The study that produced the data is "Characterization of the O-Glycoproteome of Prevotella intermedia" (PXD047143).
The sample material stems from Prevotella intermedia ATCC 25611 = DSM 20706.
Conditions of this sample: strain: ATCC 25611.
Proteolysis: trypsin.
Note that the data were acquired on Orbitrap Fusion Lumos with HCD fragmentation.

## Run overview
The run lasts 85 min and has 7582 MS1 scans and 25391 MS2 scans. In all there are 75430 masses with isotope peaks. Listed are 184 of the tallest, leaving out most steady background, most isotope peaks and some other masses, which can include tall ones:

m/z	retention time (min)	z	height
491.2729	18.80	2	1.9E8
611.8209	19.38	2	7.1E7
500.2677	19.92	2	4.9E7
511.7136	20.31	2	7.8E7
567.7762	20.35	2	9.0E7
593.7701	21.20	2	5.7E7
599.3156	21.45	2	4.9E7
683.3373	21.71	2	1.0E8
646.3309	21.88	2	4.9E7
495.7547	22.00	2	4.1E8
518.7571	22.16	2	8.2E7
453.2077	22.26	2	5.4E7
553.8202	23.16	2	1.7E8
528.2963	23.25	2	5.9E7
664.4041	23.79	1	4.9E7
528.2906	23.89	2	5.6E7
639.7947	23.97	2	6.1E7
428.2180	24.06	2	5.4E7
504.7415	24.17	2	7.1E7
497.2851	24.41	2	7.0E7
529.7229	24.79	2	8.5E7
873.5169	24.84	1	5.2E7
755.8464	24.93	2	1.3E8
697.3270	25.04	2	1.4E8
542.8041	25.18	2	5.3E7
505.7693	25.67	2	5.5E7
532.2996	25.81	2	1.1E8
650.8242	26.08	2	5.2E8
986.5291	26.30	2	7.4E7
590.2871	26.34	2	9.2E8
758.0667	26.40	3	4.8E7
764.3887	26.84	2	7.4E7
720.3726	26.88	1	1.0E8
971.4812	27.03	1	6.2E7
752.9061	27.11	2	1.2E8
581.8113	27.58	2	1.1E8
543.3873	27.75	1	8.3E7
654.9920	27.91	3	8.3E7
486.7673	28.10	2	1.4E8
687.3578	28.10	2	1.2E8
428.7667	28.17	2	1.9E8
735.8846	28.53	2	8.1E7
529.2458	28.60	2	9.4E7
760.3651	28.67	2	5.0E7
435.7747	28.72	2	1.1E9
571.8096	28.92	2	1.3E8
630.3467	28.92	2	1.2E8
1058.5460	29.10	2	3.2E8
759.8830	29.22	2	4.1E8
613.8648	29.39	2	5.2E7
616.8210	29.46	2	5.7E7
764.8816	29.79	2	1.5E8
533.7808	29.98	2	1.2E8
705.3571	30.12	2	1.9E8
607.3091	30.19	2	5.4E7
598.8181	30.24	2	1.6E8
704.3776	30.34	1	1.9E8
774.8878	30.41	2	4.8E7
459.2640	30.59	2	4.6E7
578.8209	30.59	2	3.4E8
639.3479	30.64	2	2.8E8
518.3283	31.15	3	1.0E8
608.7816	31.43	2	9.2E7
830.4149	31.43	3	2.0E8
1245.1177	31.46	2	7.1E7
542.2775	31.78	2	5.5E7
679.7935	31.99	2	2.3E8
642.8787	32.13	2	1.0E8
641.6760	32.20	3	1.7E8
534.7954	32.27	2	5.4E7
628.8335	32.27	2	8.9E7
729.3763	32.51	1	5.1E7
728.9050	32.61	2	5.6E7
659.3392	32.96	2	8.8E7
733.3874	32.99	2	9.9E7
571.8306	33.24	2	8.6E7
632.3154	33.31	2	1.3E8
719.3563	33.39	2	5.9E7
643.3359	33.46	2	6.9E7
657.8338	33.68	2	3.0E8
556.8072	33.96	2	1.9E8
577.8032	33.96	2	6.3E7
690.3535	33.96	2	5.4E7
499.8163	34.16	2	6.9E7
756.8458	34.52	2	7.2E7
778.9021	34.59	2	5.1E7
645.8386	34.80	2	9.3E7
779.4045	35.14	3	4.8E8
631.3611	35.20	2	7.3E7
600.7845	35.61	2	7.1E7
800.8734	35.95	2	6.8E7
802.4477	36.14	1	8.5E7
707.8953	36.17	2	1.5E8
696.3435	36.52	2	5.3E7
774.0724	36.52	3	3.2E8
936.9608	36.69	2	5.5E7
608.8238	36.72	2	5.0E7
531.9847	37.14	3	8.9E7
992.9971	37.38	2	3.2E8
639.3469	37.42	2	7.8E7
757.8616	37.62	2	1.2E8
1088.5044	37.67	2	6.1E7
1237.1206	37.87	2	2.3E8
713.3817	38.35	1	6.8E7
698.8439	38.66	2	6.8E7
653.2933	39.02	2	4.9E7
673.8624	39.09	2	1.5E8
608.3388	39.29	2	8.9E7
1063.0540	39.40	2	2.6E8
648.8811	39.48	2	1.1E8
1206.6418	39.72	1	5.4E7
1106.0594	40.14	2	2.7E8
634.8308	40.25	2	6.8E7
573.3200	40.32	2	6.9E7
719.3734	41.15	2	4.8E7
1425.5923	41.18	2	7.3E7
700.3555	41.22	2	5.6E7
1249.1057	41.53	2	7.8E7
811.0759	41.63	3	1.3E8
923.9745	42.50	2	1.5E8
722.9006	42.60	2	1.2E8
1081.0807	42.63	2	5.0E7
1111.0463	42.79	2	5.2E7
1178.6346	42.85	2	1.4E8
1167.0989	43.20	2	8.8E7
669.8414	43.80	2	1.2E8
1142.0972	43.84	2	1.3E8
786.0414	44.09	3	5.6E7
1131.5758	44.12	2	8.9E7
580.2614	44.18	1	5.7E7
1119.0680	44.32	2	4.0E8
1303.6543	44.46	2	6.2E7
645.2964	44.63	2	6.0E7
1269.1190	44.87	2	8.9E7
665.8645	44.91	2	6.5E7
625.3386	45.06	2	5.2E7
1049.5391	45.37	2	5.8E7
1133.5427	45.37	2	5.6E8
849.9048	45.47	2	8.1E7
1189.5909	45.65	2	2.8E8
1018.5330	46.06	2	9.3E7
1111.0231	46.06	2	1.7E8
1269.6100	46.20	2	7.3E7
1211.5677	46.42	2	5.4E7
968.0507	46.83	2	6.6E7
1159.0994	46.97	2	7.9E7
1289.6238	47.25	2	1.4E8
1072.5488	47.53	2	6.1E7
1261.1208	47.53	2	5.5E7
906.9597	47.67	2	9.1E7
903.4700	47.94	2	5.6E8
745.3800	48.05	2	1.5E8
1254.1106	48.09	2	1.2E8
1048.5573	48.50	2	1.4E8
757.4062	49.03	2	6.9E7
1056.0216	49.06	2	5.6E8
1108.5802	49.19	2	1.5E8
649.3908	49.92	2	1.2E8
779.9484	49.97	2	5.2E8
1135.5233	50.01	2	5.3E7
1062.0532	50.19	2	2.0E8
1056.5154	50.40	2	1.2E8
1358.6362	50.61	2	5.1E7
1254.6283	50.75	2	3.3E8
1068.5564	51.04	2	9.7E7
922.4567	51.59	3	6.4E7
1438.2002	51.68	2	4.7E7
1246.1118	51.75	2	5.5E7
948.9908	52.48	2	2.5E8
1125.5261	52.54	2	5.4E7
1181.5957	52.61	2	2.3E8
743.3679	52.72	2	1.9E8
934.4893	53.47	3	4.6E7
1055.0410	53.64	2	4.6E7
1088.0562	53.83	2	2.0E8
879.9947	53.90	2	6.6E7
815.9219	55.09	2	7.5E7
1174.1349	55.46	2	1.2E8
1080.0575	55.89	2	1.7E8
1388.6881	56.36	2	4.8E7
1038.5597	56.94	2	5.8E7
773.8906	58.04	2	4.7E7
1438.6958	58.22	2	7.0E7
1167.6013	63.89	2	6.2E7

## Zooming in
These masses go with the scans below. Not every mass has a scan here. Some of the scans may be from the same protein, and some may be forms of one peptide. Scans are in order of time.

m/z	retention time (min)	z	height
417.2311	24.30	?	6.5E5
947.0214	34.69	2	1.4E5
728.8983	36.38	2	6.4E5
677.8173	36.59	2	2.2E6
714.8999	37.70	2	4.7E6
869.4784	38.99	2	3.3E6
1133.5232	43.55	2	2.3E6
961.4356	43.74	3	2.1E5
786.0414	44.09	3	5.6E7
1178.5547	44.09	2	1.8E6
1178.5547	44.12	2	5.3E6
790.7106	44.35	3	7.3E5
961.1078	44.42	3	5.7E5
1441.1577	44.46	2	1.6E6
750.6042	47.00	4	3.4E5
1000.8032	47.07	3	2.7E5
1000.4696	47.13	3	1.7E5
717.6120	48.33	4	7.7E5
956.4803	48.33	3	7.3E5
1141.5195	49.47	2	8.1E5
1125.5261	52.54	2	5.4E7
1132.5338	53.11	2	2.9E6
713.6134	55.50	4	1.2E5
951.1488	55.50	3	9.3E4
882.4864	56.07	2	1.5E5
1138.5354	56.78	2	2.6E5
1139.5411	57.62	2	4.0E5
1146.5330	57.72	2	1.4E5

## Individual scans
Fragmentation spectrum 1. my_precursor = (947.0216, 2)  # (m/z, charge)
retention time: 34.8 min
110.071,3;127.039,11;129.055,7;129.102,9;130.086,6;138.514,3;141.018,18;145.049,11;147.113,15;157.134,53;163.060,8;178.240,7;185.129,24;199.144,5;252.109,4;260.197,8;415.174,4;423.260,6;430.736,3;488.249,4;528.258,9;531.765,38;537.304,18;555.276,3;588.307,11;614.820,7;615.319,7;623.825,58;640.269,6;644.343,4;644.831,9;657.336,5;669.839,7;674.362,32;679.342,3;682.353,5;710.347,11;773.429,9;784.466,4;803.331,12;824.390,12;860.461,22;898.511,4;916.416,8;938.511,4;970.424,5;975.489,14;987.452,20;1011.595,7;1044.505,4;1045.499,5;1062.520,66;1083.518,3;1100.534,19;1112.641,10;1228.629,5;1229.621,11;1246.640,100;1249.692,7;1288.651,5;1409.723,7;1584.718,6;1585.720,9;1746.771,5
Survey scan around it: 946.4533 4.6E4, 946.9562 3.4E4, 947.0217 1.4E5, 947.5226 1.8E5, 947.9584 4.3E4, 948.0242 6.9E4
Putative IDs:
1. KIELC(+57.02)HTLNGSALALPR - strong
From: Serine--tRNA ligase (CTM53_00630, A0AAJ3RR34)
Assigned peaks:
mz,ion
110.07,immonium H
644.34,b5
784.47,y8
898.51,y9
938.51,precursor-17^2+
1011.60,y10
1112.64,y11
1249.69,y12
1409.72,y13

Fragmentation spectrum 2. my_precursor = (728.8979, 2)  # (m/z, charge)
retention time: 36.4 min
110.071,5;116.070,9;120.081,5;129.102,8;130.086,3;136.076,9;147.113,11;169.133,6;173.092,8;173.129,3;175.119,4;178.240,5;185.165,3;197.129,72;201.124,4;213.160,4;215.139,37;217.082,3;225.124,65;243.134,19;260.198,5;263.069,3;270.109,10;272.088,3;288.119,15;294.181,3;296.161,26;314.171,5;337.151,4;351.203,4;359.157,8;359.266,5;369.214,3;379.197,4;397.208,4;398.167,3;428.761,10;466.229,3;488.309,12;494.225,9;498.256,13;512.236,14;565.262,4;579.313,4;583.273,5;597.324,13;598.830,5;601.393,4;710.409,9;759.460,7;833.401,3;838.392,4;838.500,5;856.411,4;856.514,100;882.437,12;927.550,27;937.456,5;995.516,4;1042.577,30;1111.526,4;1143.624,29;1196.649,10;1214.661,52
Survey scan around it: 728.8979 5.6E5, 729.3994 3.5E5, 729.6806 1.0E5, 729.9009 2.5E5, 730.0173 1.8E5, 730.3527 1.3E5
Putative IDs:
1. (+42.01)-TVATDAPGTIEVLK - weak
From: 2-oxoacid:ferredoxin oxidoreductase subunit beta (CTI16_08245, A0A1P8JJ10), if the peptide is right
Assigned peaks:
mz,ion
116.07,a1
129.10,y1-18
130.09,y1-17
147.11,y1
173.09,internal AT
185.17,internal VL-28
213.16,internal VL
215.14,a2
217.08,internal TD
225.12,b2-18
243.13,b2
260.20,y2
270.11,internal ATD-18
288.12,internal ATD
296.16,b3-18
314.17,b3
359.16,internal ATDA
359.27,y3
369.21,internal PGTI
397.21,b4-18
428.76,y8^2+
488.31,y4
498.26,internal PGTIE
512.24,b5-18
583.27,b6-18
597.32,internal PGTIEV
598.83,y12-18^2+
601.39,y5
759.46,y7
838.39,b9-18
838.50,y8-18
856.41,b9
856.51,y8
927.55,y9
1042.58,y10
1143.62,y11
1196.65,y12-18
1214.66,y12

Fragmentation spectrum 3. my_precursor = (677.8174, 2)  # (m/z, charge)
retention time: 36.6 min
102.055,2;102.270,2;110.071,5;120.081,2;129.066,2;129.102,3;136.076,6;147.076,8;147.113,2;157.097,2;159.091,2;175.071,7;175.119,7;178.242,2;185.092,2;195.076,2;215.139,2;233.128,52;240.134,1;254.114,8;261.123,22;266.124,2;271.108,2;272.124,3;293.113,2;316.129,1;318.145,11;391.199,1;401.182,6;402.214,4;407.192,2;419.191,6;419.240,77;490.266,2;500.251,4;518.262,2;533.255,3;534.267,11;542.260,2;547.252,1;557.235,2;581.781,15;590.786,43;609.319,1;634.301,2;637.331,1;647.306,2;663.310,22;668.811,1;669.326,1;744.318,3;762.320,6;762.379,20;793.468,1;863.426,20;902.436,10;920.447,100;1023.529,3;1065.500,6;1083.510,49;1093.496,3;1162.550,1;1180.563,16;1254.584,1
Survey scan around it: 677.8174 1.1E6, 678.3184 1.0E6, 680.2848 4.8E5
Putative IDs:
1. SSPYGTVEDPFR - very strong
From: 2-oxoacid:ferredoxin oxidoreductase subunit beta (CTI16_08245, A0A1P8JJ10)
Assigned peaks:
mz,ion
102.06,immonium E
120.08,immonium F
136.08,immonium Y
147.08,a2
157.10,internal SP-28
175.07,b2
175.12,y1
185.09,internal SP
233.13,internal PY-28
254.11,b3-18
261.12,internal PY
272.12,b3
318.15,internal PYG
402.21,y3-17
419.19,internal PYGT
419.24,y3
518.26,internal PYGTV
533.26,y9-18^2+
534.27,y4
542.26,y9^2+
581.78,y10-18^2+
590.79,y10^2+
634.30,y11^2+
647.31,internal PYGTVE
663.31,y5
668.81,precursor-18^2+
762.38,y6
863.43,y7
902.44,y8-18
920.45,y8
1065.50,y9-18
1083.51,y9
1162.55,y10-18
1180.56,y10

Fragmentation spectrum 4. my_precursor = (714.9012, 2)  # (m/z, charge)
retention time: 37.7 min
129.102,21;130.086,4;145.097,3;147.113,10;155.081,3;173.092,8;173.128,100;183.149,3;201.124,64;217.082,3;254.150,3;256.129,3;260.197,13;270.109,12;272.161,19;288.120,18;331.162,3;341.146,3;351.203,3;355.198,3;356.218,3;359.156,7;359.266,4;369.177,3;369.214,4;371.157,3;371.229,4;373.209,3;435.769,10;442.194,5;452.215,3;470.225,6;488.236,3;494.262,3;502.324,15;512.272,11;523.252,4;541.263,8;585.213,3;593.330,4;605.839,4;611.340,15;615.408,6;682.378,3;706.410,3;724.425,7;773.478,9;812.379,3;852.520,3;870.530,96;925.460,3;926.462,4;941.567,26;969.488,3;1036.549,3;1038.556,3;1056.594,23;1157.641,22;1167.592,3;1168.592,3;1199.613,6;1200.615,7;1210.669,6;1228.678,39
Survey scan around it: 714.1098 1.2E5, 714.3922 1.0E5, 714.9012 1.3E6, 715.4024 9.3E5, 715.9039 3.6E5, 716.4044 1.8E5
Putative IDs:
1. TVATDAPGTIE(+14.02)VLK - strong
From: 2-oxoacid:ferredoxin oxidoreductase subunit beta (CTI16_08245, A0A1P8JJ10)
Assigned peaks:
mz,ion
129.10,y1-18
130.09,y1-17
145.10,internal AT-28
147.11,y1
155.08,internal PG
173.09,internal AT
173.13,a2
201.12,b2
217.08,internal TD
254.15,b3-18
256.13,internal PGT
260.20,y2
270.11,internal ATD-18
272.16,b3
288.12,internal ATD
341.15,internal DAPG
355.20,b4-18
356.22,internal IE(+14.02)V
359.16,internal ATDA
359.27,y3
369.21,internal PGTI
373.21,b4
435.77,y8^2+
470.23,b5-18
488.24,b5
502.32,y4
512.27,internal PGTIE(+14.02)
541.26,b6-18
605.84,y12-18^2+
611.34,internal PGTIE(+14.02)V
615.41,y5
773.48,y7
852.52,y8-18
870.53,y8
941.57,y9
1056.59,y10
1157.64,y11
1210.67,y12-18
1228.68,y12

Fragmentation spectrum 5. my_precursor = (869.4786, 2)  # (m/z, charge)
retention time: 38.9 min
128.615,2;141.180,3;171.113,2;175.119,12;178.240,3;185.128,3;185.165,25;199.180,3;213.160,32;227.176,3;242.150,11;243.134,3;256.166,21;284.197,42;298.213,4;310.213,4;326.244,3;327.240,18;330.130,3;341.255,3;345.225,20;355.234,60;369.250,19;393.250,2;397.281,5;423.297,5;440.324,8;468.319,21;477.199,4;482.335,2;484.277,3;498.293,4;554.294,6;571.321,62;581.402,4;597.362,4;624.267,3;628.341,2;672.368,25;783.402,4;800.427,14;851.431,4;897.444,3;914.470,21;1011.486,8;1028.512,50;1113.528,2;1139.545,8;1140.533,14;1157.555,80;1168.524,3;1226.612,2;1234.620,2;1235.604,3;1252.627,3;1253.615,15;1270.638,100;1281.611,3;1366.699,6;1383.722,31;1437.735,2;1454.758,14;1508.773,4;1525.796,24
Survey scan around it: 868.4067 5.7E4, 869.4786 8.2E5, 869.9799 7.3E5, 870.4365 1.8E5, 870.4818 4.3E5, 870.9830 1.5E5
Putative IDs:
1. IVAAILENNQTPEGIR - very strong
From: Serine--tRNA ligase (CTM53_00630, A0AAJ3RR34)
Assigned peaks:
mz,ion
171.11,internal VA
175.12,y1
185.13,internal AI
185.17,a2
199.18,internal IL-28
213.16,b2
227.18,internal IL
242.15,internal VAA
243.13,internal LE
256.17,internal AAI
284.20,b3
298.21,internal AIL
327.24,a4
345.23,y3
355.23,b4
369.25,internal AAIL
440.32,a5
468.32,b5
554.29,y5-17
571.32,y5
581.40,b6
672.37,y6
783.40,y7-17
800.43,y7
897.44,y8-17
914.47,y8
1011.49,y9-17
1028.51,y9
1139.55,y10-18
1140.53,y10-17
1157.56,y10
1252.63,y11-18
1253.62,y11-17
1270.64,y11
1366.70,y12-17
1383.72,y12
1437.74,y13-17
1454.76,y13
1508.77,y14-17
1525.80,y14

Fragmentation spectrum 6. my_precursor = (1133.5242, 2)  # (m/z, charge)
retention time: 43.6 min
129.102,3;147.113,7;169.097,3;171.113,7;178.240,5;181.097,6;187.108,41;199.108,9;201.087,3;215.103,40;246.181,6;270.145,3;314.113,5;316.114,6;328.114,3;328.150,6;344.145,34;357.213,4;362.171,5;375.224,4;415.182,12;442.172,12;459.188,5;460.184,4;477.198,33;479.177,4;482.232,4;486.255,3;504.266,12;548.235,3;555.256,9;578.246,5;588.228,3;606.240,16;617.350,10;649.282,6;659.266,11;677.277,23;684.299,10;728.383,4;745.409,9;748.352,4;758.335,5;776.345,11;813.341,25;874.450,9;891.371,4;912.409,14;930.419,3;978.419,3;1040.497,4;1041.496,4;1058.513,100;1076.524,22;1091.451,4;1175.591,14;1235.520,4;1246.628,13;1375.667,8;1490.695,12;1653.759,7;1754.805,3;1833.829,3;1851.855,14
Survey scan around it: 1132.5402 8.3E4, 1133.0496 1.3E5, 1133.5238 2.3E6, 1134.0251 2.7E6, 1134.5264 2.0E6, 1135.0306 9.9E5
Putative IDs:
1. DVEAPTYDEAVW(+15.99)EQIEEVK - strong
From: a variant or close relative of 2-oxoacid:ferredoxin oxidoreductase subunit beta (CTI16_08245, A0A1P8JJ10)
Assigned peaks:
mz,ion
129.10,y1-18
147.11,y1
169.10,internal AP
171.11,internal AV
181.10,internal PT-18
187.11,a2
199.11,internal PT
201.09,internal EA
215.10,b2
246.18,y2
270.15,internal APT
316.11,internal DEA
344.15,b3
357.21,y3-18
362.17,internal PTY
375.22,y3
415.18,b4
442.17,internal W(+15.99)EQ-18
460.18,internal W(+15.99)EQ
477.20,internal PTYD
479.18,internal YDEA
486.26,y4-18
504.27,y4
606.24,internal PTYDE
617.35,y5
677.28,internal PTYDEA
728.38,y6-17
745.41,y6
748.35,a7
758.34,b7-18
776.35,b7
874.45,y7
891.37,b8
1058.51,y8-18
1076.52,y8
1091.45,b10
1175.59,y9
1246.63,y10
1375.67,y11
1490.70,y12
1653.76,y13
1754.81,y14
1851.86,y15

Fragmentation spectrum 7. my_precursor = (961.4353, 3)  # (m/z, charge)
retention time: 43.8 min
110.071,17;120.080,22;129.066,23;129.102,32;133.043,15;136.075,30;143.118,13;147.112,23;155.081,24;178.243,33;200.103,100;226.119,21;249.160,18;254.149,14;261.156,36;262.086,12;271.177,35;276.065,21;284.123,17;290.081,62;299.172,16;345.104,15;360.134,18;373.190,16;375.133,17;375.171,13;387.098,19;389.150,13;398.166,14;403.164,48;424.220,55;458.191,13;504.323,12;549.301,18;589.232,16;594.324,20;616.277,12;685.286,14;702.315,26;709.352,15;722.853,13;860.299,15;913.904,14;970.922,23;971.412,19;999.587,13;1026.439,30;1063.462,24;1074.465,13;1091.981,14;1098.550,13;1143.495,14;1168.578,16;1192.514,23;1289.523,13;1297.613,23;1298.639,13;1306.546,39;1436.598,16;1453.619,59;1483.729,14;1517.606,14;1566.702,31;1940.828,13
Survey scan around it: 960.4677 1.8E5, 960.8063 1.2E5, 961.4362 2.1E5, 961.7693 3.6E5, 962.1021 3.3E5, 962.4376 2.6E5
Putative IDs:
1. GAAVC(+57.02)EILQN(+0.98)C(+57.02)VIFNEGC(+57.02)HDAVYNK - strong
From: 2-oxoacid:ferredoxin oxidoreductase subunit beta (CTI16_08245, A0A1P8JJ10)
Assigned peaks:
mz,ion
110.07,immonium H
120.08,immonium F
129.07,b2
129.10,y1-18
133.04,immonium C(cam)
136.08,immonium Y
147.11,y1
200.10,b3
261.16,y2
262.09,internal C(+57.02)E-28
271.18,a4
276.07,internal N(+0.98)C(+57.02)
290.08,internal C(+57.02)E
299.17,b4
373.19,internal C(+57.02)VI
375.13,internal N(+0.98)C(+57.02)V
389.15,internal VC(+57.02)E
403.16,internal C(+57.02)EI
424.22,y3
594.32,y5
709.35,y6
970.92,y16^2+
1026.44,y17-17^2+
1063.46,y9
1192.51,y10
1289.52,y11-17
1306.55,y11
1436.60,y12-17
1453.62,y12
1566.70,y13
1940.83,y16

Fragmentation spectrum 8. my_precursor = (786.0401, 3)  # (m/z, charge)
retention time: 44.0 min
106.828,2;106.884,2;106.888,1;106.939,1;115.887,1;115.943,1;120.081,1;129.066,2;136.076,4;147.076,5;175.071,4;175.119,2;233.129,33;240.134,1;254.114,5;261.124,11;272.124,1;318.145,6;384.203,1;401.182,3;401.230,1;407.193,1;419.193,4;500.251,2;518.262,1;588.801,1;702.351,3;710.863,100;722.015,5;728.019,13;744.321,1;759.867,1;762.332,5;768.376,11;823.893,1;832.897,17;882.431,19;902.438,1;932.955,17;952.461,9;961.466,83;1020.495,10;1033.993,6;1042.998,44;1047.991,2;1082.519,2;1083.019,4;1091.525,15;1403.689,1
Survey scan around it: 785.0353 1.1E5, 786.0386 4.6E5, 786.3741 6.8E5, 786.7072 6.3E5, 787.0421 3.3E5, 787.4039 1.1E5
Against scan 3, the neutral mass is about 1001.48 Da heavier. Recurring here: scan 3's b2, b3 and y1. Moved by the same mass, divided by the ion's charge: that scan's y9^2+ to 1043.00 (y18^2+ here), y10^2+ to 1091.53 (y19^2+ here).
Putative IDs:
1. SSPYGTVEDPFRPAELC(+57.02)FGAR - very strong
From: 2-oxoacid:ferredoxin oxidoreductase subunit beta (CTI16_08245, A0A1P8JJ10)
Assigned peaks:
mz,ion
120.08,immonium F
129.07,internal GA
136.08,immonium Y
147.08,a2
175.07,b2
175.12,y1
233.13,internal PY-28
254.11,b3-18
261.12,internal PY
272.12,b3
318.15,internal PYG
401.23,internal PFR
419.19,internal PYGT
518.26,internal PYGTV
588.80,y10^2+
702.35,y12-17^2+
710.86,y12^2+
728.02,y19^3+
759.87,y13-17^2+
768.38,y13^2+
823.89,y14-18^2+
832.90,y14^2+
882.43,y15^2+
932.96,y16^2+
952.46,y17-18^2+
961.47,y17^2+
1020.50,y9
1033.99,y18-18^2+
1043.00,y18^2+
1082.52,y19-18^2+
1083.02,y19-17^2+
1091.53,y19^2+
1403.69,y12-17

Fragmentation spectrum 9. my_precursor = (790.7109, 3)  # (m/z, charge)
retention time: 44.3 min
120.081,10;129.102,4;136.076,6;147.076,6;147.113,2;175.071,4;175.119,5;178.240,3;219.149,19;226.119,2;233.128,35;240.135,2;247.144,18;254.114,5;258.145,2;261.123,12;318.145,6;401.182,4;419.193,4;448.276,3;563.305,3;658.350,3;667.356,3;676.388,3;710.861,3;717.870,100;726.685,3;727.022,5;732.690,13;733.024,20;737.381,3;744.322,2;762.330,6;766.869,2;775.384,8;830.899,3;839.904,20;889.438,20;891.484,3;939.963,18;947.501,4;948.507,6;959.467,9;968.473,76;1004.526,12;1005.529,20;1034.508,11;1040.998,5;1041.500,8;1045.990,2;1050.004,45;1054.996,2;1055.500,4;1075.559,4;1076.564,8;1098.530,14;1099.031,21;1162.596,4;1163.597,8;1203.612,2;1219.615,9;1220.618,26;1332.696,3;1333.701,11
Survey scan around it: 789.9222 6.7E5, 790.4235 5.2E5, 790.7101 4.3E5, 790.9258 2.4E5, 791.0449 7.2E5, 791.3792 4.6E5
Compared with scan 8, the neutral mass is about 14.01 Da heavier. The peaks in common include scan 8's b2 and y1. Moved by the same mass, divided by the ion's charge: scan 8's y9 to 1034.51, y12^2+ to 717.87, y13^2+ to 775.38, y14^2+ to 839.90, y15^2+ to 889.44.
Putative IDs:
1. SSPYGTVEDPFRPAELC(+71.04)FGAR - moderate
From: 2-oxoacid:ferredoxin oxidoreductase subunit beta (CTI16_08245, A0A1P8JJ10), if the peptide is right
Assigned peaks:
mz,ion
120.08,immonium F
136.08,immonium Y
147.08,a2
175.07,b2
175.12,y1
233.13,internal PY-28
240.14,internal GTV-18
254.11,b3-18
258.15,internal GTV
261.12,internal PY
318.15,internal PYG
419.19,internal PYGT
717.87,y12^2+
732.69,y19^3+
733.02,y19^3+ M+1
737.38,y6
766.87,y13-17^2+
775.38,y13^2+
830.90,y14-18^2+
839.90,y14^2+
889.44,y15^2+
939.96,y16^2+
959.47,y17-18^2+
968.47,y17^2+
1034.51,y9
1041.00,y18-18^2+
1041.50,y18-17^2+
1050.00,y18^2+
1098.53,y19^2+
1099.03,y19^2+ M+1

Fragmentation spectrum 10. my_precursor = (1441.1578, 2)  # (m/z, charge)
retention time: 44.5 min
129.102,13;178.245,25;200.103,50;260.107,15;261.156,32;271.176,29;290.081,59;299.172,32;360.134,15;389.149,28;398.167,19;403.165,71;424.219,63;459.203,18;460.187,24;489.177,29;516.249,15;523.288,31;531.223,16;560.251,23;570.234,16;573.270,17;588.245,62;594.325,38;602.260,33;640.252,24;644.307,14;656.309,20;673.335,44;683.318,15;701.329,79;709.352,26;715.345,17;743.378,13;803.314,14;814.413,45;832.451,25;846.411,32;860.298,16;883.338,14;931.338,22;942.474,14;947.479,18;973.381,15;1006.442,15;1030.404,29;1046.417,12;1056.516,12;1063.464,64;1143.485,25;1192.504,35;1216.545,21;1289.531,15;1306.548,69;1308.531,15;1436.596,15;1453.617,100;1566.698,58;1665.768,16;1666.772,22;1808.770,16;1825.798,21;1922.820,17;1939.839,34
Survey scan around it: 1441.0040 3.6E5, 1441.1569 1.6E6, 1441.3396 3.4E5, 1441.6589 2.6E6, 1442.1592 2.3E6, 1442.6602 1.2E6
Compared with scan 7, this peptide measures about 0.98 Da lighter. Recurring here: that scan's y3, y5, y6, y9, y10, y11, y12 and y13. Moved by the same mass: that scan's y16 to 1939.84.
Putative IDs:
1. GAAVC(+57.02)EILQNC(+57.02)VIFNEGC(+57.02)HDAVYNK - very strong
From: 2-oxoacid:ferredoxin oxidoreductase subunit beta (CTI16_08245, A0A1P8JJ10)
Assigned peaks:
mz,ion
129.10,y1-18
200.10,b3
260.11,internal VC(+57.02)
261.16,y2
271.18,a4
290.08,internal C(+57.02)E
299.17,b4
389.15,internal VC(+57.02)E
403.17,internal C(+57.02)EI
424.22,y3
459.20,b5
460.19,internal AVC(+57.02)E
516.25,internal C(+57.02)EIL
523.29,y4
560.25,a6
570.23,b6-18
588.25,b6
594.33,y5
673.34,a7
683.32,b7-18
701.33,b7
709.35,y6
814.41,b8
846.41,y7
942.47,b9
1006.44,y8
1056.52,b10
1063.46,y9
1192.50,y10
1216.55,b11
1289.53,y11-17
1306.55,y11
1436.60,y12-17
1453.62,y12
1566.70,y13
1665.77,y14
1666.77,y14 M+1
1808.77,y15-17
1825.80,y15
1922.82,y16-17
1939.84,y16

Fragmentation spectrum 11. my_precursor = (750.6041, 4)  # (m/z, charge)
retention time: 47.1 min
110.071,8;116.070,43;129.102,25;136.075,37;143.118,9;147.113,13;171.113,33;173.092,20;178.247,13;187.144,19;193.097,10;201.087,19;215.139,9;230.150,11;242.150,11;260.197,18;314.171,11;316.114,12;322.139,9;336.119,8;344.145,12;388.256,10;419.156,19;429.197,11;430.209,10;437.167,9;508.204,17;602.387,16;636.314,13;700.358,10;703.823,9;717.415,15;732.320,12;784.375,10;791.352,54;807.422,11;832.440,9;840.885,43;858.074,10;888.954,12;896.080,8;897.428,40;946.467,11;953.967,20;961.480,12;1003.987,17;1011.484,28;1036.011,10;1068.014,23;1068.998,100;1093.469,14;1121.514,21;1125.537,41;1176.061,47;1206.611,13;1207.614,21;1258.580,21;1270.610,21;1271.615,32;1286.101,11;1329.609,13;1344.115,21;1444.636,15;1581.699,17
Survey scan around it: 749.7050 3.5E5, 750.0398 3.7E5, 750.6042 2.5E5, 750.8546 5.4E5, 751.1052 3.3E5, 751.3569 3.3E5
Putative IDs:
1. IGEDGYTIDDILIHDAHC(+57.02)EDDTLQLK - very strong
From: a variant or close relative of 2-oxoacid:ferredoxin oxidoreductase subunit beta (CTI16_08245, A0A1P8JJ10)
Assigned peaks:
mz,ion
110.07,immonium H
129.10,y1-18
136.08,immonium Y
143.12,a2
147.11,y1
171.11,b2
260.20,y2
322.14,internal GYT
336.12,internal DGY
344.15,internal IDD
388.26,y3
437.17,internal DGYT
602.39,y5
717.42,y6
791.35,y13^2+
832.44,y7
961.48,y8
1121.51,y9
1258.58,y10
1329.61,y11
1444.64,y12
1581.70,y13

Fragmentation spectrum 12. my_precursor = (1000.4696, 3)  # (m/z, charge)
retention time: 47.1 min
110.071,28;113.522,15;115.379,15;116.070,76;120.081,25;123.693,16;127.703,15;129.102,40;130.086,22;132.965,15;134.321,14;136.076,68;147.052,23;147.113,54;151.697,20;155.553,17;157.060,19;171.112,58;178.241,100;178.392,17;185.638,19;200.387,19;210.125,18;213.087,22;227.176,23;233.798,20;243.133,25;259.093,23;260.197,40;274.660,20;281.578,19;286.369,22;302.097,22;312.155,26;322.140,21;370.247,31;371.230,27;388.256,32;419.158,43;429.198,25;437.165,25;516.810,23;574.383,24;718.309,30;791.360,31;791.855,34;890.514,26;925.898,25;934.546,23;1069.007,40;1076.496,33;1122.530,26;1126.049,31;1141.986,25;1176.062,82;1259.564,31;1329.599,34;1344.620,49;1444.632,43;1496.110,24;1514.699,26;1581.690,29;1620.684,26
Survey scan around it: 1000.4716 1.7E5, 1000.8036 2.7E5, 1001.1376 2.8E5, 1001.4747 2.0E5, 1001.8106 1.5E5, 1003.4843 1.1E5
The same neutral mass as scan 11, at another charge and at about the same time. Shared peaks include that scan's b2, y1, y2, y3, y11, y12, y13 and y13^2+.
Putative IDs:
1. IGEDGYTIDDILIHDAHC(+57.02)EDDTLQLK - strong
From: a variant or close relative of 2-oxoacid:ferredoxin oxidoreductase subunit beta (CTI16_08245, A0A1P8JJ10)
Assigned peaks:
mz,ion
110.07,immonium H
129.10,y1-18
130.09,y1-17
136.08,immonium Y
147.11,y1
171.11,b2
260.20,y2
302.10,internal GED
322.14,internal GYT
370.25,y3-18
371.23,y3-17
388.26,y3
437.17,internal DGYT
718.31,b7-18
791.36,y13^2+
791.86,y13^2+ M+1
1141.99,b20^2+
1329.60,y11
1444.63,y12
1581.69,y13

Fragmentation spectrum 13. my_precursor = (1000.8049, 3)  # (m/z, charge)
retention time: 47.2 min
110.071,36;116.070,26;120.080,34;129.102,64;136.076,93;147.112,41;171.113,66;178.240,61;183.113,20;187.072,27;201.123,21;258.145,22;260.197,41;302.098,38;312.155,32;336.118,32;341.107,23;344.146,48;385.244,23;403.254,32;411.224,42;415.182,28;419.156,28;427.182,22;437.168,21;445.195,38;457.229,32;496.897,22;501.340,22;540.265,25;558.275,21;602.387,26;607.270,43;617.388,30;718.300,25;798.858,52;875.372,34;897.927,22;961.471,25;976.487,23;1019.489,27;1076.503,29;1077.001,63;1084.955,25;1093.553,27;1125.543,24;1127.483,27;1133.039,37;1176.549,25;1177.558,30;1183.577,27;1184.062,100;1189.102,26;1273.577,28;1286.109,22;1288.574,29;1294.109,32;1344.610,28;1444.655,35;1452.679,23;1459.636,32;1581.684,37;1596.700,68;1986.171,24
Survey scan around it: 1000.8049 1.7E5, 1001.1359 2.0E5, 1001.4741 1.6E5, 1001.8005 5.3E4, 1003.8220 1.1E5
Putative IDs:
1. IGEDGYTIDDILIHDAHC(+57.02)EDDTLQLK as its M+1 isotope - strong
From: a variant or close relative of 2-oxoacid:ferredoxin oxidoreductase subunit beta (CTI16_08245, A0A1P8JJ10)
Assigned peaks:
mz,ion
110.07,immonium H
129.10,y1-18
136.08,immonium Y
147.11,y1
171.11,b2
260.20,y2
302.10,internal GED
336.12,internal DGY
344.15,internal IDD
415.18,b4
437.17,internal DGYT
445.20,internal TIDD
457.23,internal IDDI
501.34,y4
602.39,y5
718.30,b7-18
1581.68,y13

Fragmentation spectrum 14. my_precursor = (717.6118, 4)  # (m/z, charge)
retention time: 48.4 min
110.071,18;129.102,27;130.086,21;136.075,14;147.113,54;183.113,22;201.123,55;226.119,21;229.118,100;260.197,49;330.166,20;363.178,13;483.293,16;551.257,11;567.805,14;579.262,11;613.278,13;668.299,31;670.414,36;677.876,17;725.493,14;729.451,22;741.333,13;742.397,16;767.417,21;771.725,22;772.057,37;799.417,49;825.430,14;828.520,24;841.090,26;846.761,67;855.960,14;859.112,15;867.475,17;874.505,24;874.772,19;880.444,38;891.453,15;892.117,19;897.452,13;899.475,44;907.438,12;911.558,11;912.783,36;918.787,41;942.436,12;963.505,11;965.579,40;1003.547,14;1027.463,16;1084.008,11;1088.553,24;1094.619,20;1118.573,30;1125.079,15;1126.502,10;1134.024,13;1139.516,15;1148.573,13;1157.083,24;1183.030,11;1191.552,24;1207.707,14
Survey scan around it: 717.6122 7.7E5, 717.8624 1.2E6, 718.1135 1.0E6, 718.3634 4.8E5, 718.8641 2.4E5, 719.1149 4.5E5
Putative IDs:
1. IDTPQHSYQSLNEM(+15.99)LEHVENLLIK - very strong
From: Serine--tRNA ligase (CTM53_00630, A0AAJ3RR34)
Assigned peaks:
mz,ion
110.07,immonium H
129.10,y1-18
130.09,y1-17
136.08,immonium Y
147.11,y1
201.12,a2
226.12,internal PQ
229.12,b2
260.20,y2
330.17,b3
363.18,internal PQH
483.29,y8^2+
579.26,b10^2+
613.28,internal PQHSY
677.88,y11^2+
729.45,y6
741.33,internal PQHSYQ
742.40,y12^2+
767.42,y13-64^2+
771.73,y19^3+
772.06,y19^3+ M+1
799.42,y13^2+
828.52,y7
846.76,y21^3+
855.96,y14^2+
867.48,y15-64^2+
880.44,y22^3+
899.48,y15^2+
918.79,y23^3+
942.44,b8
963.51,y16^2+
965.58,y8
1088.55,y18^2+
1094.62,y9
1125.08,y19-64^2+
1139.52,b10-18
1148.57,y19-17^2+
1157.08,y19^2+
1183.03,b20-17^2+
1207.71,y10
Further peaks fit a co-eluting peptide: DAMDEGFPELAIK/2 at m/z 718.34, with y6 670.41, y8 874.51, y9 1003.55, y10 1118.57

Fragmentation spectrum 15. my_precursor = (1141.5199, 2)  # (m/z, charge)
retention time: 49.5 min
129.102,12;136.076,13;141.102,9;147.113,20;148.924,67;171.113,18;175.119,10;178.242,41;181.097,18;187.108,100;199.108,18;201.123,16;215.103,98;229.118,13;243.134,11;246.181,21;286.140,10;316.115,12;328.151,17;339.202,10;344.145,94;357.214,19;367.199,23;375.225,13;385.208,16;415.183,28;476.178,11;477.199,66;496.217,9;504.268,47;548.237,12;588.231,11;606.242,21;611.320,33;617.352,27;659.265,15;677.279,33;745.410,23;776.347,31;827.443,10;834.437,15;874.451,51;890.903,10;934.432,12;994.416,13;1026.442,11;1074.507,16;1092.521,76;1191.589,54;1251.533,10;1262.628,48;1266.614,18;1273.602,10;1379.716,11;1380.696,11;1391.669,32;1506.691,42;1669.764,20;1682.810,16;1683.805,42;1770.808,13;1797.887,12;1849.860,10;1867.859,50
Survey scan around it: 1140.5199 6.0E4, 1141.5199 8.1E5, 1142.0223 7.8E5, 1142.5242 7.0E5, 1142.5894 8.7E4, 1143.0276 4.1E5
Relative to scan 6, this peptide measures about 15.99 Da heavier. Shared peaks include scan 6's b7, y1, y2, y3, y4, y5, y6 and y7. Moved by the same mass: that scan's y8 to 1092.52, y9 to 1191.59, y10 to 1262.63, y11 to 1391.67, y12 to 1506.69.
Putative IDs:
1. DVEAPTYDEAVW(+31.99)EQIEEVK - strong
From: a variant or close relative of 2-oxoacid:ferredoxin oxidoreductase subunit beta (CTI16_08245, A0A1P8JJ10)
Assigned peaks:
mz,ion
129.10,y1-18
136.08,immonium Y
147.11,y1
171.11,internal AV
181.10,internal PT-18
187.11,a2
199.11,internal PT
201.12,internal VE-28
215.10,b2
229.12,internal VE
243.13,internal IE
246.18,y2
316.12,internal DEA
344.15,b3
357.21,y3-18
375.23,y3
415.18,b4
476.18,internal W(+31.99)EQ
477.20,internal PTYD
504.27,y4
606.24,internal PTYDE
617.35,y5
677.28,internal PTYDEA
745.41,y6
776.35,b7
874.45,y7
934.43,y15^2+
1074.51,y8-18
1092.52,y8
1191.59,y9
1262.63,y10
1391.67,y11
1506.69,y12
1669.76,y13
1770.81,y14
1849.86,y15-18
1867.86,y15

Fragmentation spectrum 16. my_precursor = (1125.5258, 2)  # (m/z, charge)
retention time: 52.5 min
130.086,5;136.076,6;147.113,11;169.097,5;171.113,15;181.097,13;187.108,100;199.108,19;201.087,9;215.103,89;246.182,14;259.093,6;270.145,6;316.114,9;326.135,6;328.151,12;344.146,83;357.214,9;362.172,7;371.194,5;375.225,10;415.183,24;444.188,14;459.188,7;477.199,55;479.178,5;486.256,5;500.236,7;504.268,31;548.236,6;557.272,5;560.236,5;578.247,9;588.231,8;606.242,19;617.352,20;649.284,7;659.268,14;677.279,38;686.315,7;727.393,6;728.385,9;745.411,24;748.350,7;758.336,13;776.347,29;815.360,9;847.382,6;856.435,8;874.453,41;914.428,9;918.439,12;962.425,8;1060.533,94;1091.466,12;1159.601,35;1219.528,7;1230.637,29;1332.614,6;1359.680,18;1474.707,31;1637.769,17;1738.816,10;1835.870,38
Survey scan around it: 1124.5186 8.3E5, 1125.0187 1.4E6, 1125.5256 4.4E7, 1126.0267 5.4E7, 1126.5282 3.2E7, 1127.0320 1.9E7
Compared with scan 6, the neutral mass is about 16.00 Da lighter. Shared peaks include scan 6's b7, y1, y2, y3, y4, y5, y6 and y7. Moved by the same mass: that scan's y8 to 1060.53, y9 to 1159.60, y10 to 1230.64, y11 to 1359.68, y12 to 1474.71.
Putative IDs:
1. DVEAPTYDEAVWEQIEEVK - very strong
From: a variant or close relative of 2-oxoacid:ferredoxin oxidoreductase subunit beta (CTI16_08245, A0A1P8JJ10)
Assigned peaks:
mz,ion
130.09,y1-17
136.08,immonium Y
147.11,y1
169.10,internal AP
171.11,internal AV
181.10,internal PT-18
187.11,a2
199.11,internal PT
201.09,internal EA
215.10,b2
246.18,y2
259.09,internal EE
270.15,internal APT
316.11,internal DEA
326.14,b3-18
344.15,b3
357.21,y3-18
362.17,internal PTY
371.19,internal EQI
375.23,y3
415.18,b4
444.19,internal WEQ
477.20,internal PTYD
479.18,internal YDEA
486.26,y4-18
500.24,internal EQIE
504.27,y4
557.27,internal WEQI
606.24,internal PTYDE
617.35,y5
677.28,internal PTYDEA
727.39,y6-18
728.39,y6-17
745.41,y6
748.35,a7
758.34,b7-18
776.35,b7
856.44,y7-18
874.45,y7
918.44,y15^2+
1060.53,y8
1159.60,y9
1230.64,y10
1359.68,y11
1474.71,y12
1637.77,y13
1738.82,y14
1835.87,y15

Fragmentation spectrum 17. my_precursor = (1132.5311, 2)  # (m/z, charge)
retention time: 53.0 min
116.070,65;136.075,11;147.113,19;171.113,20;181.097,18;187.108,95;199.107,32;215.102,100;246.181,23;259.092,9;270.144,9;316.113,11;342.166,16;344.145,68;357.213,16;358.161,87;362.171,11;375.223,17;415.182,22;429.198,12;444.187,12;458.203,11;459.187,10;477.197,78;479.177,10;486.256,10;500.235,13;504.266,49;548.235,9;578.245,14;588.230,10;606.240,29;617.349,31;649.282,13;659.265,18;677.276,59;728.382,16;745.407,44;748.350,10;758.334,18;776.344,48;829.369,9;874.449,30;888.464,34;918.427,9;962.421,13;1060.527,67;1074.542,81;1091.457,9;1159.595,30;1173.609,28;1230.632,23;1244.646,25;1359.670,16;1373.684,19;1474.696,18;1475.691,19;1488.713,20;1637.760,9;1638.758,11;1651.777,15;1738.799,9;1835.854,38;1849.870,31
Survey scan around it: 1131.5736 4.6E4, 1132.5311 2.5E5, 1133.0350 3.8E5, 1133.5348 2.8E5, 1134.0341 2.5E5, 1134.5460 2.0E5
Putative IDs:
1. DVEAPTYDEAVWE(+14.02)QIEEVK - weak
2. DVE(+14.02)APTYDEAVWEQIEEVK - very weak
3. DVEAPTYDE(+14.02)AVWEQIEEVK - very weak
4. DVEAPTYD(+14.02)EAVWEQIEEVK - very weak
The doubt is over which residue is modified.
From: a variant or close relative of 2-oxoacid:ferredoxin oxidoreductase subunit beta (CTI16_08245, A0A1P8JJ10)
Assigned peaks for the first candidate:
mz,ion
136.08,immonium Y
147.11,y1
171.11,internal AV
181.10,internal PT-18
187.11,a2
199.11,internal PT
215.10,b2
246.18,y2
259.09,internal EE
270.14,internal APT
316.11,internal DEA
344.15,b3
357.21,y3-18
358.16,internal EEV
362.17,internal PTY
375.22,y3
415.18,b4
458.20,internal WE(+14.02)Q
477.20,internal PTYD
479.18,internal YDEA
486.26,y4-18
500.24,internal QIEE
504.27,y4
606.24,internal PTYDE
617.35,y5
677.28,internal PTYDEA
728.38,y6-17
745.41,y6
748.35,a7
758.33,b7-18
776.34,b7
888.46,y7
1074.54,y8
1091.46,b10
1173.61,y9
1244.65,y10
1373.68,y11
1488.71,y12
1651.78,y13
1849.87,y15

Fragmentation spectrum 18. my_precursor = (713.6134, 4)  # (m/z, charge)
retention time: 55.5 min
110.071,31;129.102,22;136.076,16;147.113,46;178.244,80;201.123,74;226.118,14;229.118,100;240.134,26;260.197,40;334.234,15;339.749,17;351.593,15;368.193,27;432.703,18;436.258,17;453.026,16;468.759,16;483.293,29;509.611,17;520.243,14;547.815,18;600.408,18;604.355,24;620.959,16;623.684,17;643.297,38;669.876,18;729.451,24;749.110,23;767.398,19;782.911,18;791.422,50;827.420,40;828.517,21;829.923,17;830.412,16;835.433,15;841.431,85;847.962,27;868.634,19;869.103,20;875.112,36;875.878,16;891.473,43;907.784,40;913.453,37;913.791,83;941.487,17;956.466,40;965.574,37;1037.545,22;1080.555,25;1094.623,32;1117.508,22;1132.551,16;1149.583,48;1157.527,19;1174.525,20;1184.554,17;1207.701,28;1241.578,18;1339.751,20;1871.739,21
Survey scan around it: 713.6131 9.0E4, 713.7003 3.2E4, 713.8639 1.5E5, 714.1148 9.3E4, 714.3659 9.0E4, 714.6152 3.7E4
Against scan 14, the neutral mass is about 15.99 Da lighter. Shared peaks include scan 14's y1, y2, y6, y7, y8, y8^2+, y9 and y10. Shifted by that mass, divided by the ion's charge: that scan's y11^2+ to 669.88, y13^2+ to 791.42, y14^2+ to 847.96, y15^2+ to 891.47, y18^2+ to 1080.56.
Putative IDs:
1. IDTPQHSYQSLNEMLEHVENLLIK - very strong
From: Serine--tRNA ligase (CTM53_00630, A0AAJ3RR34)
Assigned peaks:
mz,ion
110.07,immonium H
129.10,y1-18
136.08,immonium Y
147.11,y1
201.12,a2
226.12,internal PQ
229.12,b2
260.20,y2
483.29,y8^2+
547.82,y9^2+
600.41,y5
604.36,y10^2+
669.88,y11^2+
729.45,y6
782.91,y13-17^2+
791.42,y13^2+
828.52,y7
841.43,y21^3+
847.96,y14^2+
875.11,y22^3+
891.47,y15^2+
913.45,y23^3+
913.79,y23^3+ M+1
965.57,y8
1080.56,y18^2+
1094.62,y9
1117.51,b19-18^2+
1157.53,b10
1174.53,b20-18^2+
1207.70,y10

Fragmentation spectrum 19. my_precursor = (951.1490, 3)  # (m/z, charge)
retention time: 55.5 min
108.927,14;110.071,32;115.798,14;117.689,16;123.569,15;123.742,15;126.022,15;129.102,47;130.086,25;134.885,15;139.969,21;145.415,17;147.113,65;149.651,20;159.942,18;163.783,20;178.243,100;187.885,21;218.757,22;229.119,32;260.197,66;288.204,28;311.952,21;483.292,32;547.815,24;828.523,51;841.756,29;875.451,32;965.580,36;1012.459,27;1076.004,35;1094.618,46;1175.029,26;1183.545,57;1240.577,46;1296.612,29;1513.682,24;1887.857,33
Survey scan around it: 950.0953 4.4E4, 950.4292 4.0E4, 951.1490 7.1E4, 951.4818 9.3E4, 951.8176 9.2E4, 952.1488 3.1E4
The same neutral mass as scan 18, in a different charge state and at about the same time. Recurring here: scan 18's b2, y1, y2, y7, y8, y8^2+, y9 and y9^2+.
Putative IDs:
1. IDTPQHSYQSLNEMLEHVENLLIK - strong
From: Serine--tRNA ligase (CTM53_00630, A0AAJ3RR34)
Assigned peaks:
mz,ion
110.07,immonium H
129.10,y1-18
130.09,y1-17
147.11,y1
229.12,b2
260.20,y2
483.29,y8^2+
547.82,y9^2+
828.52,y7
965.58,y8
1012.46,b17^2+
1094.62,y9
1175.03,b20-17^2+
1183.55,b20^2+
1296.61,b22^2+
1513.68,b13

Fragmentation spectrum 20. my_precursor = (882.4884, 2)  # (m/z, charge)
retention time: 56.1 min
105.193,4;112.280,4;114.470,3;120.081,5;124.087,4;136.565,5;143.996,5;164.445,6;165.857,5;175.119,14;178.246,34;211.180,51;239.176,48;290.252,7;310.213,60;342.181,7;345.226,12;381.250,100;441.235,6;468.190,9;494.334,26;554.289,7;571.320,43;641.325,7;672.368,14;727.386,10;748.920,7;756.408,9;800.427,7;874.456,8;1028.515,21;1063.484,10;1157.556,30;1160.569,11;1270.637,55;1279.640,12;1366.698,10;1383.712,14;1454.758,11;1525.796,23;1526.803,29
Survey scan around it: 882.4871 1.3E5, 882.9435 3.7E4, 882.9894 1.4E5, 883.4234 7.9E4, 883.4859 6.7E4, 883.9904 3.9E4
Compared with scan 5, this peptide measures about 26.02 Da heavier. Shared peaks include that scan's y6, y7, y9, y10, y11, y12, y13 and y14. Moved by the same mass: scan 5's b2 to 239.18, b3 to 310.21, b4 to 381.25, b5 to 494.33.
Putative IDs:
1. (+26.02)-IVAAILENNQTPEGIR - strong
From: Serine--tRNA ligase (CTM53_00630, A0AAJ3RR34)
Assigned peaks:
mz,ion
175.12,y1
211.18,a2
239.18,b2
310.21,b3
345.23,y3
381.25,b4
494.33,b5
554.29,y5-17
571.32,y5
672.37,y6
800.43,y7
1028.52,y9
1157.56,y10
1270.64,y11
1366.70,y12-17
1383.71,y12
1454.76,y13
1525.80,y14
1526.80,y14 M+1

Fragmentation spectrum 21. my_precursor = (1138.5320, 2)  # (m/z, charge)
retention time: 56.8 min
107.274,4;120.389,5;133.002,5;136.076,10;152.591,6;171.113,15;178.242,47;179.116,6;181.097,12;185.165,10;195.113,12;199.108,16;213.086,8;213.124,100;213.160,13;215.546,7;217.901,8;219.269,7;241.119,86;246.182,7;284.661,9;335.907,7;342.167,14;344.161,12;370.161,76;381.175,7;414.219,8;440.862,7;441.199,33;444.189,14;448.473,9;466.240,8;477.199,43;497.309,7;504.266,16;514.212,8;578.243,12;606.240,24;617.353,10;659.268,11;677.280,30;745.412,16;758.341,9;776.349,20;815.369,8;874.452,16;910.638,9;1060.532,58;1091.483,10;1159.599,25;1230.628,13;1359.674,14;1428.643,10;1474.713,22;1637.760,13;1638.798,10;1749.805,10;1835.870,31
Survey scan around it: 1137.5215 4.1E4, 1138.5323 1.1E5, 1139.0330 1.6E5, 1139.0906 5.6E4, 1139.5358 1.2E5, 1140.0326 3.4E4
Relative to scan 16, this peptide measures about 26.01 Da heavier. Recurring here: scan 16's y7, y8, y9, y10, y11, y12, y13 and y15. Shifted by that mass: scan 16's b2 to 241.12, b3 to 370.16, b4 to 441.20.
Putative IDs:
1. (+26.02)-DVEAPTYDEAVWEQIEEVK - strong
From: a variant or close relative of 2-oxoacid:ferredoxin oxidoreductase subunit beta (CTI16_08245, A0A1P8JJ10)
Assigned peaks:
mz,ion
136.08,immonium Y
171.11,internal AV
181.10,internal PT-18
199.11,internal PT
213.12,a2
241.12,b2
246.18,y2
342.17,a3
370.16,b3
441.20,b4
444.19,internal WEQ
477.20,internal PTYD
504.27,y4
606.24,internal PTYDE
617.35,y5
677.28,internal PTYDEA
745.41,y6
874.45,y7
1060.53,y8
1159.60,y9
1230.63,y10
1359.67,y11
1474.71,y12
1637.76,y13
1835.87,y15

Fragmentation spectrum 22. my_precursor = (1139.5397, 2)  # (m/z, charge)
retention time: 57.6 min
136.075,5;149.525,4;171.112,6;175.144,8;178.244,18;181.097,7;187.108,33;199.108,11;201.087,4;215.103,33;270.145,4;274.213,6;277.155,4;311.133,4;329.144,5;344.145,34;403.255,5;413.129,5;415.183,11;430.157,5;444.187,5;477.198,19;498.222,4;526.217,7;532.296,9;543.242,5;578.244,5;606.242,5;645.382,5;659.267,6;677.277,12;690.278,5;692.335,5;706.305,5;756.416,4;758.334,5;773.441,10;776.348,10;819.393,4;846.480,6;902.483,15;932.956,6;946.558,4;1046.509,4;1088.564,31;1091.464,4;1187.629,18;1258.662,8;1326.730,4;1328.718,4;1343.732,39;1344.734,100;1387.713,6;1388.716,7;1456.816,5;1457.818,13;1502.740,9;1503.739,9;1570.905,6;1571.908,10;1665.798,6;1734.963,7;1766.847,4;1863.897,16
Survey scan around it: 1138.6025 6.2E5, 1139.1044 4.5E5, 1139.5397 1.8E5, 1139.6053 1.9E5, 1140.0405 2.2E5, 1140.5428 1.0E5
Compared with scan 16, this peptide measures about 28.03 Da heavier. Recurring here: that scan's b2, b3, b4 and b7. Moved by the same mass: scan 16's y4 to 532.30, y5 to 645.38, y6 to 773.44, y7 to 902.48, y8 to 1088.56.
Putative IDs:
1. DVEAPTYDEAVWEQIE(+14.02)E(+14.02)VK - weak
From: a variant or close relative of 2-oxoacid:ferredoxin oxidoreductase subunit beta (CTI16_08245, A0A1P8JJ10), if the peptide is right
Assigned peaks:
mz,ion
136.08,immonium Y
171.11,internal AV
181.10,internal PT-18
187.11,a2
199.11,internal PT
201.09,internal EA
215.10,b2
270.15,internal APT
344.15,b3
415.18,b4
444.19,internal WEQ
477.20,internal PTYD
532.30,y4
606.24,internal PTYDE
645.38,y5
677.28,internal PTYDEA
756.42,y6-17
758.33,b7-18
773.44,y6
776.35,b7
902.48,y7
1088.56,y8
1091.46,b10
1187.63,y9
1258.66,y10
1387.71,y11
1388.72,y11 M+1
1502.74,y12
1503.74,y12 M+1
1665.80,y13
1766.85,y14
1863.90,y15

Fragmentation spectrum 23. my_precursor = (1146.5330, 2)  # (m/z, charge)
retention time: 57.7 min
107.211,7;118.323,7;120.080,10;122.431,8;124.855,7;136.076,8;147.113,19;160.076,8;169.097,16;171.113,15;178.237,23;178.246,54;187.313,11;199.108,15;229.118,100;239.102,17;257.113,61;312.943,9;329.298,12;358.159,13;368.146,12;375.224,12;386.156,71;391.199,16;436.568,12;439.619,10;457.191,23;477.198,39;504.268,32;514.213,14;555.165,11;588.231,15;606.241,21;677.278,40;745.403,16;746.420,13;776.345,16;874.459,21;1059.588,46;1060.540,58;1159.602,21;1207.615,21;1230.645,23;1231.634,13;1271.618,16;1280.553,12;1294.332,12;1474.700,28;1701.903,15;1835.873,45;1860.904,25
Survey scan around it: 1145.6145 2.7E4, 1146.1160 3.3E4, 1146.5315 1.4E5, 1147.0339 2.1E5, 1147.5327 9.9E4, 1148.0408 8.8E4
Compared with scan 16, this peptide measures about 42.01 Da heavier. Recurring here: scan 16's y4, y6, y7, y8, y9, y10, y12 and y15. Moved by the same mass: scan 16's b2 to 257.11, b3 to 386.16, b4 to 457.19.
Putative IDs:
1. (+42.01)-DVEAPTYDEAVWEQIEEVK - moderate
From: a variant or close relative of 2-oxoacid:ferredoxin oxidoreductase subunit beta (CTI16_08245, A0A1P8JJ10), if the peptide is right
Assigned peaks:
mz,ion
136.08,immonium Y
147.11,y1
169.10,internal AP
171.11,internal AV
199.11,internal PT
229.12,a2
239.10,b2-18
257.11,b2
358.16,a3
368.15,b3-18
375.22,y3
386.16,b3
457.19,b4
477.20,internal PTYD
504.27,y4
606.24,internal PTYDE
677.28,internal PTYDEA
745.40,y6
874.46,y7
1060.54,y8
1159.60,y9
1230.65,y10
1474.70,y12
1835.87,y15

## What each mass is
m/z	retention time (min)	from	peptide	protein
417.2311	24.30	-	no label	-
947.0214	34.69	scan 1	KIELC(+57.02)HTLNGSALALPR	Serine--tRNA ligase (A0AAJ3RR34)
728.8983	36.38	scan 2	(+42.01)-TVATDAPGTIEVLK (uncertain)	2-oxoacid:ferredoxin oxidoreductase subunit beta (A0A1P8JJ10), if the peptide is right
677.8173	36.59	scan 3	SSPYGTVEDPFR	2-oxoacid:ferredoxin oxidoreductase subunit beta (A0A1P8JJ10)
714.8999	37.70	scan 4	TVATDAPGTIE(+14.02)VLK	2-oxoacid:ferredoxin oxidoreductase subunit beta (A0A1P8JJ10)
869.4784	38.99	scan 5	IVAAILENNQTPEGIR	Serine--tRNA ligase (A0AAJ3RR34)
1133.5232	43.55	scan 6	DVEAPTYDEAVW(+15.99)EQIEEVK	a variant or close relative of 2-oxoacid:ferredoxin oxidoreductase subunit beta (A0A1P8JJ10)
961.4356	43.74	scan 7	GAAVC(+57.02)EILQN(+0.98)C(+57.02)VIFNEGC(+57.02)HDAVYNK	2-oxoacid:ferredoxin oxidoreductase subunit beta (A0A1P8JJ10)
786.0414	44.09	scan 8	SSPYGTVEDPFRPAELC(+57.02)FGAR	2-oxoacid:ferredoxin oxidoreductase subunit beta (A0A1P8JJ10)
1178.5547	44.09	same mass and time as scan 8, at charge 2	SSPYGTVEDPFRPAELC(+57.02)FGAR	2-oxoacid:ferredoxin oxidoreductase subunit beta (A0A1P8JJ10)
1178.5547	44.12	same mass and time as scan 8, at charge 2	SSPYGTVEDPFRPAELC(+57.02)FGAR	2-oxoacid:ferredoxin oxidoreductase subunit beta (A0A1P8JJ10)
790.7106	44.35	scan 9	SSPYGTVEDPFRPAELC(+71.04)FGAR (uncertain)	2-oxoacid:ferredoxin oxidoreductase subunit beta (A0A1P8JJ10), if the peptide is right
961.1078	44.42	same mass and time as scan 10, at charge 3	GAAVC(+57.02)EILQNC(+57.02)VIFNEGC(+57.02)HDAVYNK	2-oxoacid:ferredoxin oxidoreductase subunit beta (A0A1P8JJ10)
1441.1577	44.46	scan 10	GAAVC(+57.02)EILQNC(+57.02)VIFNEGC(+57.02)HDAVYNK	2-oxoacid:ferredoxin oxidoreductase subunit beta (A0A1P8JJ10)
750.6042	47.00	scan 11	IGEDGYTIDDILIHDAHC(+57.02)EDDTLQLK	a variant or close relative of 2-oxoacid:ferredoxin oxidoreductase subunit beta (A0A1P8JJ10)
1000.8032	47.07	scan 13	IGEDGYTIDDILIHDAHC(+57.02)EDDTLQLK as its M+1 isotope	a variant or close relative of 2-oxoacid:ferredoxin oxidoreductase subunit beta (A0A1P8JJ10)
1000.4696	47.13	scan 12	IGEDGYTIDDILIHDAHC(+57.02)EDDTLQLK	a variant or close relative of 2-oxoacid:ferredoxin oxidoreductase subunit beta (A0A1P8JJ10)
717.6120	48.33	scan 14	IDTPQHSYQSLNEM(+15.99)LEHVENLLIK	Serine--tRNA ligase (A0AAJ3RR34)
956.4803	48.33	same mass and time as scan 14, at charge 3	IDTPQHSYQSLNEM(+15.99)LEHVENLLIK	Serine--tRNA ligase (A0AAJ3RR34)
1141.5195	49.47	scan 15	DVEAPTYDEAVW(+31.99)EQIEEVK	a variant or close relative of 2-oxoacid:ferredoxin oxidoreductase subunit beta (A0A1P8JJ10)
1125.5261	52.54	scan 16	DVEAPTYDEAVWEQIEEVK	a variant or close relative of 2-oxoacid:ferredoxin oxidoreductase subunit beta (A0A1P8JJ10)
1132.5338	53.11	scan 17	DVEAPTYDEAVWE(+14.02)QIEEVK (site uncertain)	a variant or close relative of 2-oxoacid:ferredoxin oxidoreductase subunit beta (A0A1P8JJ10)
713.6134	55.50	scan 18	IDTPQHSYQSLNEMLEHVENLLIK	Serine--tRNA ligase (A0AAJ3RR34)
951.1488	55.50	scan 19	IDTPQHSYQSLNEMLEHVENLLIK	Serine--tRNA ligase (A0AAJ3RR34)
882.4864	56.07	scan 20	(+26.02)-IVAAILENNQTPEGIR	Serine--tRNA ligase (A0AAJ3RR34)
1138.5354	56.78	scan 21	(+26.02)-DVEAPTYDEAVWEQIEEVK	a variant or close relative of 2-oxoacid:ferredoxin oxidoreductase subunit beta (A0A1P8JJ10)
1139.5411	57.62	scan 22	DVEAPTYDEAVWEQIE(+14.02)E(+14.02)VK (uncertain)	a variant or close relative of 2-oxoacid:ferredoxin oxidoreductase subunit beta (A0A1P8JJ10), if the peptide is right
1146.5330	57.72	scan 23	(+42.01)-DVEAPTYDEAVWEQIEEVK (uncertain)	a variant or close relative of 2-oxoacid:ferredoxin oxidoreductase subunit beta (A0A1P8JJ10), if the peptide is right

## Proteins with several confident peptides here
- Scans 1, 5, 14, 18, 19 and 20: 3 peptides of Serine--tRNA ligase (CTM53_00630, A0AAJ3RR34). These scans cover residues 292-315 and 378-410 of its 429 residues.
- Scans 3, 4, 6, 7, 8, 10, 11, 12, 13, 15, 16, 17 and 21: 6 peptides of 2-oxoacid:ferredoxin oxidoreductase subunit beta (CTI16_08245, A0A1P8JJ10) or of its close relatives. Scans 2, 9, 22 and 23 may belong here too.